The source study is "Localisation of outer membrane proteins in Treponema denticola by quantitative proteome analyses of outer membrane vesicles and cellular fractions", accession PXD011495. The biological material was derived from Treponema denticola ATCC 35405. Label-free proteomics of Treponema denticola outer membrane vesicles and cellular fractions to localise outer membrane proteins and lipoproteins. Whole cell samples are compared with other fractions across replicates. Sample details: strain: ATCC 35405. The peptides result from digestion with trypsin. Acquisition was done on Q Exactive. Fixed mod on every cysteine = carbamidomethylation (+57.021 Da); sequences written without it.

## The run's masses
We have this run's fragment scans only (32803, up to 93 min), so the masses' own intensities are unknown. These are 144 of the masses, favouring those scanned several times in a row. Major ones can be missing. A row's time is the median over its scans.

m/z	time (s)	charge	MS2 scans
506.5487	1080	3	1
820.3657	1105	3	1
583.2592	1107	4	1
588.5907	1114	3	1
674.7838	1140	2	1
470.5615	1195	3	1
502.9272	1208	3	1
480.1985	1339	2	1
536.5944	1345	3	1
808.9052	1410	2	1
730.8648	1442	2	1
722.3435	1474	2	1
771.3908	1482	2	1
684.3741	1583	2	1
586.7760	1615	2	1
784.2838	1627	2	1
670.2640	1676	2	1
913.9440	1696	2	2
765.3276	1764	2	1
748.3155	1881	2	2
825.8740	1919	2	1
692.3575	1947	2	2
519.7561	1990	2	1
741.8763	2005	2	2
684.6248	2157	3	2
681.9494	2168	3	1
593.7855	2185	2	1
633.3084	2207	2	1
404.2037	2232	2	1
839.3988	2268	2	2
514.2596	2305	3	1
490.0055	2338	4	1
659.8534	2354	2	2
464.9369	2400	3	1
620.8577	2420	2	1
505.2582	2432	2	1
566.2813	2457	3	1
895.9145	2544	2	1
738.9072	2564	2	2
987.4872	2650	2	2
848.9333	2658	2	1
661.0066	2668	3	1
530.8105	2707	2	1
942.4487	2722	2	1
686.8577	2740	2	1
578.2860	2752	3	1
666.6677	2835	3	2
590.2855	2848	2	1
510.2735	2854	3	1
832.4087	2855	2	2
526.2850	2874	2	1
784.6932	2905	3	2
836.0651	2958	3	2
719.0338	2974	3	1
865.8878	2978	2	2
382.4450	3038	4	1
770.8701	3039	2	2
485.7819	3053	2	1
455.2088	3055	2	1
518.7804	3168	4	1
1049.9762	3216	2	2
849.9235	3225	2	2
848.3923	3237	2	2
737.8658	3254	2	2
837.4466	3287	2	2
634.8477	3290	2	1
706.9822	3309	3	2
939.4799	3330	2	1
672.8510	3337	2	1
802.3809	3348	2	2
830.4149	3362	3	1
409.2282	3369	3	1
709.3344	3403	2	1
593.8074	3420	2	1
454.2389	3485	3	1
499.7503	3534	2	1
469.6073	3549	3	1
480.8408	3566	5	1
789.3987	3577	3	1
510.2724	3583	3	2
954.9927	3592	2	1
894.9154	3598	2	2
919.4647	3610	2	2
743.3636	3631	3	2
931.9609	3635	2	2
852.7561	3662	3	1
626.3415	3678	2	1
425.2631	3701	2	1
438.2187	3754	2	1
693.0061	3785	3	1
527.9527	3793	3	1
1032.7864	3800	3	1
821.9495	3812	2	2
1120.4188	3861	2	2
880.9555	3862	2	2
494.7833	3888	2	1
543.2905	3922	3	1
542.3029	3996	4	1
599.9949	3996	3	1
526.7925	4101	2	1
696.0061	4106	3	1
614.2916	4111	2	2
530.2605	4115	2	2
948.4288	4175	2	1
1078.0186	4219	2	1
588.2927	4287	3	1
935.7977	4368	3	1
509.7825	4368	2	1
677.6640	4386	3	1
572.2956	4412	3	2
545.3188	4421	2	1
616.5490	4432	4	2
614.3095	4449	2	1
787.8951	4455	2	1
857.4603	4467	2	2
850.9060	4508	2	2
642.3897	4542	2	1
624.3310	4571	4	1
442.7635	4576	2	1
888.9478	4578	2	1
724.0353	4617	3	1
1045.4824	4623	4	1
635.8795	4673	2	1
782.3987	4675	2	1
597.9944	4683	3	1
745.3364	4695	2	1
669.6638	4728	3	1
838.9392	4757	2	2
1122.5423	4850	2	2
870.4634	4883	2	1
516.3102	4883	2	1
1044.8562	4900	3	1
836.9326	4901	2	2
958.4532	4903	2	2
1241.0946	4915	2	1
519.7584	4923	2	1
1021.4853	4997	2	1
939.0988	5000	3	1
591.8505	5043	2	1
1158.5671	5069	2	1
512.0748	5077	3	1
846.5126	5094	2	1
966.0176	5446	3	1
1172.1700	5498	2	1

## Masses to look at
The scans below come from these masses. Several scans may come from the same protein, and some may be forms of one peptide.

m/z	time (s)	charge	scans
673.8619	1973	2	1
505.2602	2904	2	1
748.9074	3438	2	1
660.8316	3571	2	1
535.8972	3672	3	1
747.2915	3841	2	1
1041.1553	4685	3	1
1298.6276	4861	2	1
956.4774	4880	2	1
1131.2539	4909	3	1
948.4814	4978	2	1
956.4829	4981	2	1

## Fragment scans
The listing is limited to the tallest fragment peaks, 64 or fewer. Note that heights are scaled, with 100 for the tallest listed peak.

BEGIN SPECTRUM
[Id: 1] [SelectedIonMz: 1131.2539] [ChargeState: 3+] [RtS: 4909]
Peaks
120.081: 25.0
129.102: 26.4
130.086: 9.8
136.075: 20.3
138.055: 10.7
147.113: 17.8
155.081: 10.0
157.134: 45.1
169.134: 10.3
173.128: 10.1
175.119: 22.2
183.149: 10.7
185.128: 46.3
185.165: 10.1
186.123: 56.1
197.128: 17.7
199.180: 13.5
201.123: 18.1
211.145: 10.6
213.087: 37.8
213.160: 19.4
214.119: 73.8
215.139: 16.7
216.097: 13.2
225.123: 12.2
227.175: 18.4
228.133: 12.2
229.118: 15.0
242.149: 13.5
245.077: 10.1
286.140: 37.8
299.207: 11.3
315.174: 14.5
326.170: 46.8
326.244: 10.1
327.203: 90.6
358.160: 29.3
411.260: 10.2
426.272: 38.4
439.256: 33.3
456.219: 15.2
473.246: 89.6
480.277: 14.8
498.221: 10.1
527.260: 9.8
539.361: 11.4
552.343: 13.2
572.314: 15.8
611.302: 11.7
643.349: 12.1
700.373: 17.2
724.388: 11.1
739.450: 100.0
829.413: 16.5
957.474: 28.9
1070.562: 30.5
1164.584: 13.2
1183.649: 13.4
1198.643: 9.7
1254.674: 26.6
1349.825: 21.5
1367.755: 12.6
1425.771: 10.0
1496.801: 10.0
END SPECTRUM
Assigned peaks: 175.119 = y1; 473.246 = y4; 572.314 = y5; 700.373 = y6; 829.413 = y7; 957.474 = y8; 1070.562 = y9; 1183.649 = y10; 1254.674 = y11; 1367.755 = y12; 1496.801 = y13; 214.119 = b2; 327.203 = b3; 426.272 = b4; 539.361 = b5; 456.219 = y4-NH3; 527.260 = y9-NH3^2; 186.123 = a2; 299.207 = a3; 157.134 = int. IA-CO; 169.134 = int. VP-CO; 185.128 = int. IA; 185.165 = int. VL-CO; 197.128 = int. VP; 199.180 = int. LL-CO; 213.160 = int. VL; 215.139 = int. LT; 216.097 = int. TN; 227.175 = int. LL; 228.133 = int. QV; 242.149 = int. IQ; 326.244 = int. LVL; 120.081 = immonium F
Suggested sequence: NVLVLLTDM(ox)TNFADAMKEIAIIQEQVPSNR with an M+2 precursor, probability 55%; alternatively NVLVLLTDMTNFADAM(ox)KEIAIIQEQVPSNR with an M+2 precursor, probability 40%
Positional isomers that this scan does not fully resolve.
Protein: V-type ATP synthase beta chain (atpB, Q73M29)

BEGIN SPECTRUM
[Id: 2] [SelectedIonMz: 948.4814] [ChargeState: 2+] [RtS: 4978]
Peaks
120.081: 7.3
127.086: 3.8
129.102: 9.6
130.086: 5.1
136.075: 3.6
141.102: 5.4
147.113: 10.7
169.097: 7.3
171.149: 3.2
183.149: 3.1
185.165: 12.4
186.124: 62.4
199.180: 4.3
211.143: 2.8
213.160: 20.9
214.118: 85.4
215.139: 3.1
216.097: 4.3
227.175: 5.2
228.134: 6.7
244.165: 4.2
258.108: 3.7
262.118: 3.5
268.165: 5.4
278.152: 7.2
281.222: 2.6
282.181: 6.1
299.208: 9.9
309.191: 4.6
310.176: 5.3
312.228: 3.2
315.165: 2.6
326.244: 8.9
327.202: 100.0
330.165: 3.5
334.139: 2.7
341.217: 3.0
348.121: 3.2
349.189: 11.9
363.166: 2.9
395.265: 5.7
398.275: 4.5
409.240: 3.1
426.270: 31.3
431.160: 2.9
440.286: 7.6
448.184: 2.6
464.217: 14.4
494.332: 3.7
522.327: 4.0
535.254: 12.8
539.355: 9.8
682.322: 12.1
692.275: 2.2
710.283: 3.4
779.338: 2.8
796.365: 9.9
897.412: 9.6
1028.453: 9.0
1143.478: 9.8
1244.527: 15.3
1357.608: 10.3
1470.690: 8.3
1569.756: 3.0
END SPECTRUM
Assigned peaks: 147.113 = y1; 278.152 = y2; 349.189 = y3; 464.217 = y4; 535.254 = y5; 682.322 = y6; 796.365 = y7; 897.412 = y8; 1028.453 = y9; 1143.478 = y10; 1244.527 = y11; 1357.608 = y12; 1470.690 = y13; 1569.756 = y14; 214.118 = b2; 327.202 = b3; 426.270 = b4; 539.355 = b5; 129.102 = y1-H2O; 130.086 = y1-NH3; 779.338 = y7-NH3; 309.191 = b3-H2O; 310.176 = b3-NH3; 409.240 = b4-NH3; 522.327 = b5-NH3; 186.124 = a2; 299.208 = a3; 398.275 = a4; 185.165 = int. VL-CO; 199.180 = int. LL-CO; 213.160 = int. VL; 215.139 = int. LT; 216.097 = int. TN; 227.175 = int. LL; 258.108 = int. ADA; 262.118 = int. NF; 312.228 = int. VLV; 326.244 = int. LVL; 330.165 = int. LTD; 334.139 = int. FAD; 348.121 = int. TDM; 363.166 = int. TNF; 448.184 = int. NFAD; 120.081 = immonium F
Suggested sequence: NVLVLLTDMTNFADAMK, probability 99%
Protein: V-type ATP synthase beta chain (atpB, Q73M29)

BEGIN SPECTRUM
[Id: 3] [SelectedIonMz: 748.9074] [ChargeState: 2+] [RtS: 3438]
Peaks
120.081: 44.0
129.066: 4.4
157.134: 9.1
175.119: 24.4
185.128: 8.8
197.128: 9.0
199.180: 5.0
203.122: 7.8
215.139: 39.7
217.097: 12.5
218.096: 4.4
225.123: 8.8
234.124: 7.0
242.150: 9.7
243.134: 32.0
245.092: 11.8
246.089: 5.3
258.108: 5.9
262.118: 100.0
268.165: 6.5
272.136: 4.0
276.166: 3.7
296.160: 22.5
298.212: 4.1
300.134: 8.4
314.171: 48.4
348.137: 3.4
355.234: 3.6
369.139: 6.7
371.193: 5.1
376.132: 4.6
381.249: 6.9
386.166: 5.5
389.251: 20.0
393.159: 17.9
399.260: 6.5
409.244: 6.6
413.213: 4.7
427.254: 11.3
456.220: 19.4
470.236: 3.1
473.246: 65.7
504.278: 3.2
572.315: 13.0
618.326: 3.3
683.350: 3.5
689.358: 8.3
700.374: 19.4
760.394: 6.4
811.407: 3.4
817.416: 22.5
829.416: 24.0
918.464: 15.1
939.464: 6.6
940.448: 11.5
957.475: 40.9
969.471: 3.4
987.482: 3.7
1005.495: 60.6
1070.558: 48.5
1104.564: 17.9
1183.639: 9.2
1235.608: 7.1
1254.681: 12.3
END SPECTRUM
Assigned peaks: 175.119 = y1; 473.246 = y4; 572.315 = y5; 700.374 = y6; 829.416 = y7; 957.475 = y8; 1070.558 = y9; 1183.639 = y10; 1254.681 = y11; 243.134 = b2; 314.171 = b3; 427.254 = b4; 272.136 = y2-NH3; 456.220 = y4-NH3; 683.350 = y6-NH3; 811.407 = y7-H2O; 939.464 = y8-H2O; 940.448 = y8-NH3; 470.236 = y8-H2O^2; 225.123 = b2-H2O; 296.160 = b3-H2O; 409.244 = b4-H2O; 215.139 = a2; 399.260 = a4; 157.134 = int. IA-CO; 185.128 = int. IA; 197.128 = int. VP; 242.150 = int. IQ; 258.108 = int. QE; 298.212 = int. IAI; 355.234 = int. IIQ; 371.193 = int. IQE; 386.166 = int. QEQ
Suggested sequence: EIAIIQEQVPSNR, probability 99%
Protein: V-type ATP synthase beta chain (atpB, Q73M29)

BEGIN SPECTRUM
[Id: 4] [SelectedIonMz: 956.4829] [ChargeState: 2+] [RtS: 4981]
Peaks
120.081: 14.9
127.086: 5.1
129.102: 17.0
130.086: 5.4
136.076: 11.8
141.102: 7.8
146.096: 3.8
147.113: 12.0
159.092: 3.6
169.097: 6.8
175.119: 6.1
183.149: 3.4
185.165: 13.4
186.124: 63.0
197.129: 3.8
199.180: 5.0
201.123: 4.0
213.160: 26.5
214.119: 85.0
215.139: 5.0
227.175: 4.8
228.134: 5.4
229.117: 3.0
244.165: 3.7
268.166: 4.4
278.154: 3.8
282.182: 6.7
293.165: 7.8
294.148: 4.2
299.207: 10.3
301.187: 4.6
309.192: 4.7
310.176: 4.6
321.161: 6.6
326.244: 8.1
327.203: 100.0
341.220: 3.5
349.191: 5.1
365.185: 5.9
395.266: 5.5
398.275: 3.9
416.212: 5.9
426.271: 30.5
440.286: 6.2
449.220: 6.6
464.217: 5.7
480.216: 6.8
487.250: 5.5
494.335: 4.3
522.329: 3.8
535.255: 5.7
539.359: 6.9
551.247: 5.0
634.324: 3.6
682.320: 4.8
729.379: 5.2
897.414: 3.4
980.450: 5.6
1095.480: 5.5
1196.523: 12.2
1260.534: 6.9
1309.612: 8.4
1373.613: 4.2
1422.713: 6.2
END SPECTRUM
Compared with scan 2, this peptide measures about 16.00 Da heavier. Shared peaks include scan 2's b5, y1, y2, y3, y4, y5, y6 and y8. Shifted by that mass: that scan's y11 to 1260.534, y12 to 1373.613.
Assigned peaks: 147.113 = y1; 278.154 = y2; 349.191 = y3; 464.217 = y4; 535.255 = y5; 682.320 = y6; 897.414 = y8; 1260.534 = y11; 1373.613 = y12; 214.119 = b2; 327.203 = b3; 426.271 = b4; 539.359 = b5; 129.102 = y1-H2O; 130.086 = y1-NH3; 980.450 = y9-CH4SO; 1095.480 = y10-CH4SO; 1196.523 = y11-CH4SO; 1309.612 = y12-CH4SO; 309.192 = b3-H2O; 310.176 = b3-NH3; 522.329 = b5-NH3; 186.124 = a2; 299.207 = a3; 398.275 = a4; 185.165 = int. VL-CO; 197.129 = int. LT-H2O; 199.180 = int. LL-CO; 213.160 = int. VL; 215.139 = int. LT; 227.175 = int. LL; 326.244 = int. LVL; 120.081 = immonium F
Suggested sequence: NVLVLLTDM(ox)TNFADAMK, probability 99%
Protein: V-type ATP synthase beta chain (atpB, Q73M29)

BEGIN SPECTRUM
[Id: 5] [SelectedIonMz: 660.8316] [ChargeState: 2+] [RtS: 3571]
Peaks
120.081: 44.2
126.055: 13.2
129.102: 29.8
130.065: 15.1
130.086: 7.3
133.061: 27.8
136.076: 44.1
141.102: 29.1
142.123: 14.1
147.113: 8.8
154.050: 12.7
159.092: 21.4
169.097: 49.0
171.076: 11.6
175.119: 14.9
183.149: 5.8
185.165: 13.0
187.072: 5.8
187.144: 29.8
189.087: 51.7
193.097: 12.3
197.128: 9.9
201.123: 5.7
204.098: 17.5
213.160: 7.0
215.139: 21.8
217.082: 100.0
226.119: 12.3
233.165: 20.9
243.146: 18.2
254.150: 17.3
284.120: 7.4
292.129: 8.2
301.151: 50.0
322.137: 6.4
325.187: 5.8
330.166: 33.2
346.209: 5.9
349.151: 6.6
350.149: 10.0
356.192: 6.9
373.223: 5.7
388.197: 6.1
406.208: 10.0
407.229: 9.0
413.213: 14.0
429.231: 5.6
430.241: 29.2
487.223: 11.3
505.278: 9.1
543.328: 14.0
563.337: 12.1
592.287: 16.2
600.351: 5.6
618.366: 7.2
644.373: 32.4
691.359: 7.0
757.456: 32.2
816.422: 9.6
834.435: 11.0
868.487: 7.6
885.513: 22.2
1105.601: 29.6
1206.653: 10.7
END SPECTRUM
Assigned peaks: 133.061 = y1; 204.098 = y2; 301.151 = y3; 217.082 = b2; 330.166 = b3; 429.231 = b4; 834.435 = b7; 187.072 = y2-NH3; 284.120 = y3-NH3; 816.422 = b7-H2O; 189.087 = a2; 406.208 = int. NKY; 505.278 = int. VNKY; 592.287 = int. NKYW; 136.076 = immonium Y; 159.092 = immonium W
Suggested sequence: SELVNKYWPAN, probability 99%
Protein: V-type ATP synthase beta chain (atpB, Q73M29)
Probable second peptide in the scan: ITGYQLTIGPTR/2 at m/z 660.37, with 175.119 = y1; 215.139 = b2; 430.241 = y4; 543.328 = y5; 644.373 = y6; 757.456 = y7; 885.513 = y8; 1105.601 = y10; 1206.653 = y11

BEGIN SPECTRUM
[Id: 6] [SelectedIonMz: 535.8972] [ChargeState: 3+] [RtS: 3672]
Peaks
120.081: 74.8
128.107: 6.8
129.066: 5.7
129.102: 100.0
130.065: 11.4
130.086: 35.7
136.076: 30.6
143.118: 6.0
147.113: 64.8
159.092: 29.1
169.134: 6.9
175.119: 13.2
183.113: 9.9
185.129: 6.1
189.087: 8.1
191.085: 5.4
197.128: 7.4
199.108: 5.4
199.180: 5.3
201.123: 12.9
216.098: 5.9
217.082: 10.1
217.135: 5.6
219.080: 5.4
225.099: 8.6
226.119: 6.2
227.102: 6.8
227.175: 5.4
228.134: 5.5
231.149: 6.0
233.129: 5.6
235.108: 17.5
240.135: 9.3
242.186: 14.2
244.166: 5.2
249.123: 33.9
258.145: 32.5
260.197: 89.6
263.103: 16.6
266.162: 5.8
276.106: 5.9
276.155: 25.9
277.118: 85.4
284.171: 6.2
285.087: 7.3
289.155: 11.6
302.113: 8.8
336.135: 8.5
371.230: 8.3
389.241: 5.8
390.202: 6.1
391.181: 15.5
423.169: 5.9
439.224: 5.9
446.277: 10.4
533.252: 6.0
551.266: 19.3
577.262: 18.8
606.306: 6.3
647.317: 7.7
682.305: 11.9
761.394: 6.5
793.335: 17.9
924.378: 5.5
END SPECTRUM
Assigned peaks: 147.113 = y1; 276.155 = y2; 391.181 = y3; 577.262 = y4; 793.335 = y6; 924.378 = y7; 551.266 = b5; 682.305 = b6; 129.102 = y1-H2O; 130.086 = y1-NH3; 258.145 = y2-H2O; 199.108 = b2-NH3; 533.252 = b5-H2O; 336.135 = int. MGF; 423.169 = int. SMGF; 120.081 = immonium F; 159.092 = immonium W
Suggested sequence: KSMGFMMSEWDEK, probability 99%
Protein: V-type ATP synthase beta chain (atpB, Q73M29)

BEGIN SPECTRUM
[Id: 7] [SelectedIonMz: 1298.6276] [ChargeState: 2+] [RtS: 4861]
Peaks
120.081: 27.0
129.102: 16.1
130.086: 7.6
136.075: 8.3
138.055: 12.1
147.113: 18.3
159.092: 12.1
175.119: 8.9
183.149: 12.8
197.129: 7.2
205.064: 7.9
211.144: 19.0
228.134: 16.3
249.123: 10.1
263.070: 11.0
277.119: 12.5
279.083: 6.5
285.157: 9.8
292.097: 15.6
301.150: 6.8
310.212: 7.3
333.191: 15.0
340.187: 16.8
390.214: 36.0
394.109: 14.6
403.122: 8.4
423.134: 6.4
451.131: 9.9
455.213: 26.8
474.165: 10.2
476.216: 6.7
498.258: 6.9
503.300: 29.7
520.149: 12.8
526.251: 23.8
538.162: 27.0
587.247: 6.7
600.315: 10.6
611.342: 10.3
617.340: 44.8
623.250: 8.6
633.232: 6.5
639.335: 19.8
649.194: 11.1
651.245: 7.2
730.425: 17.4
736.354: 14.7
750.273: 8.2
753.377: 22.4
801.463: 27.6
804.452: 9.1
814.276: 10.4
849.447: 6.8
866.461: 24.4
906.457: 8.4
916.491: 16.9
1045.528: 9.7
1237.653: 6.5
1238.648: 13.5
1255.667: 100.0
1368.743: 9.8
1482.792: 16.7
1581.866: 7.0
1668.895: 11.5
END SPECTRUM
Assigned peaks: 147.113 = y1; 333.191 = y2; 390.214 = y3; 503.300 = y4; 617.340 = y5; 730.425 = y6; 801.463 = y7; 916.491 = y8; 1045.528 = y9; 1255.667 = y11; 1368.743 = y12; 1482.792 = y13; 1581.866 = y14; 1668.895 = y15; 277.119 = b2; 814.276 = b7; 129.102 = y1-H2O; 130.086 = y1-NH3; 600.315 = y5-NH3; 1237.653 = y11-H2O; 1238.648 = y11-NH3; 750.273 = b7-CH4SO; 249.123 = a2; 183.149 = int. IP-CO; 211.144 = int. IP; 228.134 = int. NI; 263.070 = int. M(ox)D; 279.083 = int. MM(ox); 285.157 = int. NLG; 301.150 = int. SVN; 340.187 = int. PLE; 394.109 = int. MM(ox)D; 423.134 = int. SGMM(ox); 451.131 = int. GMM(ox)D; 455.213 = int. PLED; 526.251 = int. PLEDA; 639.335 = int. PLEDAL; 120.081 = immonium F; 159.092 = immonium W
Suggested sequence: FESGMM(ox)DLSVNIPLEDALNLGWK with an M+1 precursor, probability 60%; alternatively FESGM(ox)MDLSVNIPLEDALNLGWK with an M+1 precursor, probability 40%
Positional isomers that this scan does not fully resolve.
Protein: V-type ATP synthase beta chain (atpB, Q73M29)

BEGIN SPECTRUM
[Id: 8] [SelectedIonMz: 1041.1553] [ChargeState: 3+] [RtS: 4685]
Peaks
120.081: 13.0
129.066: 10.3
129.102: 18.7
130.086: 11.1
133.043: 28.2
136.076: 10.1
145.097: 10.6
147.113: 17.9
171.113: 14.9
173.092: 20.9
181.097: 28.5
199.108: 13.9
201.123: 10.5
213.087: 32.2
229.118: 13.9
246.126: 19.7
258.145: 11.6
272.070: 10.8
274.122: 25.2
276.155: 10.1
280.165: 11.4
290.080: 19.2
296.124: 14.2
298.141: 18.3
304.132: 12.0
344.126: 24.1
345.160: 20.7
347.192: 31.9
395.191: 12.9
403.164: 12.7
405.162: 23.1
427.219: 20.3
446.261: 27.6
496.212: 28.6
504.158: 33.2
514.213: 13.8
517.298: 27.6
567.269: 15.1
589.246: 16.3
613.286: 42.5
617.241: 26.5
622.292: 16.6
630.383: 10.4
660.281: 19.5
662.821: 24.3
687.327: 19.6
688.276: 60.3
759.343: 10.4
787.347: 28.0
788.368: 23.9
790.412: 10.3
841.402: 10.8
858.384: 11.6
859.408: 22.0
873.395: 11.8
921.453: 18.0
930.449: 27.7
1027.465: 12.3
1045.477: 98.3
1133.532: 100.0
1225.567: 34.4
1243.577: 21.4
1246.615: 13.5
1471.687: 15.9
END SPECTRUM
Assigned peaks: 147.113 = y1; 276.155 = y2; 347.192 = y3; 446.261 = y4; 517.298 = y5; 630.383 = y6; 790.412 = y7; 921.453 = y8; 1133.532 = y10; 567.269 = y10^2; 1246.615 = y11; 173.092 = b2; 304.132 = b3; 687.327 = b6; 788.368 = b7; 859.408 = b8; 930.449 = b9; 1045.477 = b10; 1243.577 = b12; 622.292 = b12^2; 1471.687 = b14; 129.102 = y1-H2O; 130.086 = y1-NH3; 258.145 = y2-H2O; 841.402 = b8-H2O; 1027.465 = b10-H2O; 1225.567 = b12-H2O; 613.286 = b12-H2O^2; 662.821 = b13-H2O^2; 145.097 = a2; 171.113 = int. AV; 181.097 = int. PT-H2O; 199.108 = int. PT; 201.123 = int. TV; 213.087 = int. DP; 229.118 = int. VE; 246.126 = int. CL-CO; 272.070 = int. EC-H2O; 274.122 = int. CL; 290.080 = int. EC; 344.126 = int. PDM; 345.160 = int. CLA; 403.164 = int. ECL; 405.162 = int. CLM; 427.219 = int. PTVE; 504.158 = int. PDMC; 617.241 = int. PDMCL; 688.276 = int. PDMCLA; 120.081 = immonium F; 133.043 = immonium C(cam)
Suggested sequence: TAMFVHTAADPTVECLMIPDMCLAVAEK, probability 99%
Protein: V-type ATP synthase beta chain (atpB, Q73M29)

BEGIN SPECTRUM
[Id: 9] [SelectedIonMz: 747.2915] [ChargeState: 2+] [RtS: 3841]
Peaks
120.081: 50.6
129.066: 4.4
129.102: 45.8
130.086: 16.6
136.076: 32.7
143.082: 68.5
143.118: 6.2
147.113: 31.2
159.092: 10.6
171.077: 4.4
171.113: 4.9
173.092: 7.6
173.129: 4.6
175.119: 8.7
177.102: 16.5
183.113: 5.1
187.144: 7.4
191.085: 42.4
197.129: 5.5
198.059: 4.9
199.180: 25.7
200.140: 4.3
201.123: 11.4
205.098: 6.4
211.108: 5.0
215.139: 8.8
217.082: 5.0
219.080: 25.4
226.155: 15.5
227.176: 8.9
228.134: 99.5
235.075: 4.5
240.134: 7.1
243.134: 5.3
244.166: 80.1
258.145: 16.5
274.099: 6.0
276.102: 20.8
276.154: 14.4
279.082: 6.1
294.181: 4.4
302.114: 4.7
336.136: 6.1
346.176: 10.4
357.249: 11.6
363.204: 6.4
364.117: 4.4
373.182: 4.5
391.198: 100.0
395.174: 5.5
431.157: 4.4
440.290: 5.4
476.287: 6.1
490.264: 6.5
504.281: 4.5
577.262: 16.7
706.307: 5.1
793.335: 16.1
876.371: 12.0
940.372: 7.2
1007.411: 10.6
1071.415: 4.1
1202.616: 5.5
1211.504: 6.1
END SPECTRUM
Relative to scan 6, the neutral mass is about 112.10 Da lighter. Recurring here: scan 6's y1, y2, y4 and y6.
Assigned peaks: 147.113 = y1; 276.154 = y2; 577.262 = y4; 706.307 = y5; 793.335 = y6; 940.372 = y7; 1071.415 = y8; 219.080 = b2; 276.102 = b3; 129.102 = y1-H2O; 130.086 = y1-NH3; 258.145 = y2-H2O; 876.371 = y7-CH4SO; 1007.411 = y8-CH4SO; 1211.504 = y10-CH4SO; 191.085 = a2; 336.136 = int. MGF; 364.117 = int. M(ox)SE; 431.157 = int. EWD; 120.081 = immonium F; 159.092 = immonium W
Suggested sequence: SMGFMM(ox)SEWDEK, probability 95%
Protein: V-type ATP synthase beta chain (atpB, Q73M29)

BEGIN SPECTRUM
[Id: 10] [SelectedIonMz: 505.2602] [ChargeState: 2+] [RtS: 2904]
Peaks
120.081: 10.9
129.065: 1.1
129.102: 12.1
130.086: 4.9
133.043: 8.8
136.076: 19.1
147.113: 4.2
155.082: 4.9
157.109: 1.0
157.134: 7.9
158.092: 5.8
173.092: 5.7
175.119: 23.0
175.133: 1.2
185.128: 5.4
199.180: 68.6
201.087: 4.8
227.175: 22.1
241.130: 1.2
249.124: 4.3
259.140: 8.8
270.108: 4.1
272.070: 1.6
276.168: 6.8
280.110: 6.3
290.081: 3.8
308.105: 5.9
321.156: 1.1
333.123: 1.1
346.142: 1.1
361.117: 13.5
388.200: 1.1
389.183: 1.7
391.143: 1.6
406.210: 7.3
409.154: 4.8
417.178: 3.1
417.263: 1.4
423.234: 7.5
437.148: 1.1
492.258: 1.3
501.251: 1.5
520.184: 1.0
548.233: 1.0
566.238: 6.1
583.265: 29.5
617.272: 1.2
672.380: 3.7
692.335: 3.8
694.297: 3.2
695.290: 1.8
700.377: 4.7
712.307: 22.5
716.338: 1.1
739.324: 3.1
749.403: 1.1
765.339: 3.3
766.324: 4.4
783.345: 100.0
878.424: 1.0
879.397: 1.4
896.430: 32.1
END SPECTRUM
Assigned peaks: 175.119 = y1; 276.168 = y2; 423.234 = y3; 583.265 = y4; 712.307 = y5; 783.345 = y6; 896.430 = y7; 227.175 = b2; 157.109 = y1-H2O; 158.092 = y1-NH3; 259.140 = y2-NH3; 406.210 = y3-NH3; 566.238 = y4-NH3; 694.297 = y5-H2O; 765.339 = y6-H2O; 766.324 = y6-NH3; 878.424 = y7-H2O; 879.397 = y7-NH3; 716.338 = b6-H2O; 199.180 = a2; 157.134 = int. LA-CO; 173.092 = int. AE-CO; 185.128 = int. LA; 201.087 = int. AE; 249.124 = int. FT; 272.070 = int. EC-H2O; 280.110 = int. CF-CO; 290.081 = int. EC; 308.105 = int. CF; 361.117 = int. AEC; 391.143 = int. CFT-H2O; 409.154 = int. CFT; 437.148 = int. ECF; 120.081 = immonium F; 133.043 = immonium C(cam)
Suggested sequence: ILAECFTR, probability 99%
Protein: V-type ATP synthase beta chain (atpB, Q73M29)

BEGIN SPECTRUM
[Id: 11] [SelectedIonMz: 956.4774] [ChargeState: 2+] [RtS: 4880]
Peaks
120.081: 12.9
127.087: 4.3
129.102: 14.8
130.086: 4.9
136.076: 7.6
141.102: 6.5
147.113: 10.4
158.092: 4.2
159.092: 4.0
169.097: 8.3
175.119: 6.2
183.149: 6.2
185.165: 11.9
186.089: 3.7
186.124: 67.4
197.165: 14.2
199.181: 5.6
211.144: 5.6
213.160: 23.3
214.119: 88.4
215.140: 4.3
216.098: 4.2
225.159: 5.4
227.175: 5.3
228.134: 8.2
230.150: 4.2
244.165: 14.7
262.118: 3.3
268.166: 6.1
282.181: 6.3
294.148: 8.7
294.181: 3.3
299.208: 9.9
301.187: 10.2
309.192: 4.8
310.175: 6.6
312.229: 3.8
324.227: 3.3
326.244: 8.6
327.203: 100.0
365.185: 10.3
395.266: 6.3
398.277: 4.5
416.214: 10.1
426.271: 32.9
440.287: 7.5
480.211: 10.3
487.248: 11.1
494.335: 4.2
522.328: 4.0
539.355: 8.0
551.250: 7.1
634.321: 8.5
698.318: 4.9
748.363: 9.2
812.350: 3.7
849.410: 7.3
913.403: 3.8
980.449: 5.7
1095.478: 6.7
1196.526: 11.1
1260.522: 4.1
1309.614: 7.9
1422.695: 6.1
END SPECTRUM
Same precursor as scan 4, but 2 min earlier. A modification may sit on another residue here, which would move the fragments between the two sites. The peaks in common include scan 4's b2, b3, b4, b5, y1 and y11.
Assigned peaks: 147.113 = y1; 294.148 = y2; 365.185 = y3; 480.211 = y4; 551.250 = y5; 698.318 = y6; 913.403 = y8; 1260.522 = y11; 214.119 = b2; 327.203 = b3; 426.271 = b4; 539.355 = b5; 129.102 = y1-H2O; 130.086 = y1-NH3; 230.150 = y2-CH4SO; 301.187 = y3-CH4SO; 416.214 = y4-CH4SO; 487.248 = y5-CH4SO; 634.321 = y6-CH4SO; 748.363 = y7-CH4SO; 849.410 = y8-CH4SO; 980.449 = y9-CH4SO; 1095.478 = y10-CH4SO; 1196.526 = y11-CH4SO; 1309.614 = y12-CH4SO; 1422.695 = y13-CH4SO; 309.192 = b3-H2O; 310.175 = b3-NH3; 522.328 = b5-NH3; 186.124 = a2; 299.208 = a3; 398.277 = a4; 185.165 = int. VL-CO; 199.181 = int. LL-CO; 213.160 = int. VL; 215.140 = int. LT; 216.098 = int. TN; 227.175 = int. LL; 262.118 = int. NF; 312.229 = int. VLV; 326.244 = int. LVL; 120.081 = immonium F
Suggested sequence: NVLVLLTDMTNFADAM(ox)K, probability 99%
Protein: V-type ATP synthase beta chain (atpB, Q73M29)

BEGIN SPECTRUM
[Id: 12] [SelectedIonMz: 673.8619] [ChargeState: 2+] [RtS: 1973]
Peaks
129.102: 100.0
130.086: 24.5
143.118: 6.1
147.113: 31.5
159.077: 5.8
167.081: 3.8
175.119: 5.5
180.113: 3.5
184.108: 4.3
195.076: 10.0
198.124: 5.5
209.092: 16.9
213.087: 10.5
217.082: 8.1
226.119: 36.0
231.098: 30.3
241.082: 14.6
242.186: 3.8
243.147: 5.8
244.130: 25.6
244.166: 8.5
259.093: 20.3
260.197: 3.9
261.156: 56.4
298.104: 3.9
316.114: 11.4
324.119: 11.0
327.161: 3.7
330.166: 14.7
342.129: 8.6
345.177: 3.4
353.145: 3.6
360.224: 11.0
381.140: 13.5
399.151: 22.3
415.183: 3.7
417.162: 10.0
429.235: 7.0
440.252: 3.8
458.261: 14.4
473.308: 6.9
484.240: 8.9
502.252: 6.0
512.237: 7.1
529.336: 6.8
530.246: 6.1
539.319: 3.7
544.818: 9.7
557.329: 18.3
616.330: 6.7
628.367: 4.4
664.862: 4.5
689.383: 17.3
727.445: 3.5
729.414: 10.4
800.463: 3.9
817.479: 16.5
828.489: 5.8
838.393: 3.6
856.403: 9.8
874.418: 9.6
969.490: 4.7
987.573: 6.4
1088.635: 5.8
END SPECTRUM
Assigned peaks: 147.113 = y1; 261.156 = y2; 360.224 = y3; 473.308 = y4; 689.383 = y6; 817.479 = y7; 1088.635 = y10; 544.818 = y10^2; 259.093 = b2; 417.162 = b4; 530.246 = b5; 874.418 = b8; 129.102 = y1-H2O; 130.086 = y1-NH3; 243.147 = y2-H2O; 244.130 = y2-NH3; 241.082 = b2-H2O; 342.129 = b3-H2O; 399.151 = b4-H2O; 512.237 = b5-H2O; 856.403 = b8-H2O; 969.490 = b9-H2O; 231.098 = a2; 502.252 = a5; 664.862 = prec-H2O^2; 159.077 = int. TG; 217.082 = int. SE; 242.186 = int. IK; 330.166 = int. SEL; 345.177 = int. KSE; 429.235 = int. SELV; 458.261 = int. IKSE
Suggested sequence: EETGIKSELVNK, probability 99%
Protein: V-type ATP synthase beta chain (atpB, Q73M29)

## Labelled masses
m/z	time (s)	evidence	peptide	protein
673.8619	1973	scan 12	EETGIKSELVNK	atpB
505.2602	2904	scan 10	ILAECFTR	atpB
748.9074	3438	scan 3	EIAIIQEQVPSNR	atpB
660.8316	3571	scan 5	SELVNKYWPAN	atpB
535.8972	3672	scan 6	KSMGFMMSEWDEK	atpB
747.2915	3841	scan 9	SMGFMM(ox)SEWDEK	atpB
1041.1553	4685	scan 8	TAMFVHTAADPTVECLMIPDMCLAVAEK	atpB
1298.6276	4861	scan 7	FESGMM(ox)DLSVNIPLEDALNLGWK with an M+1 precursor (site uncertain)	atpB
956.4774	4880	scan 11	NVLVLLTDMTNFADAM(ox)K	atpB
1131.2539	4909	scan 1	NVLVLLTDM(ox)TNFADAMKEIAIIQEQVPSNR with an M+2 precursor (site uncertain)	atpB
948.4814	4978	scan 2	NVLVLLTDMTNFADAMK	atpB
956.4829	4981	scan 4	NVLVLLTDM(ox)TNFADAMK	atpB

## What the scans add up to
- Scans 1, 2, 3, 4, 5, 6, 7, 8, 9, 10, 11 and 12: 10 peptides of V-type ATP synthase beta chain (atpB, Q73M29). These scans cover residues 197-224, 231-260, 364-376 and 384-431 of its 431 residues.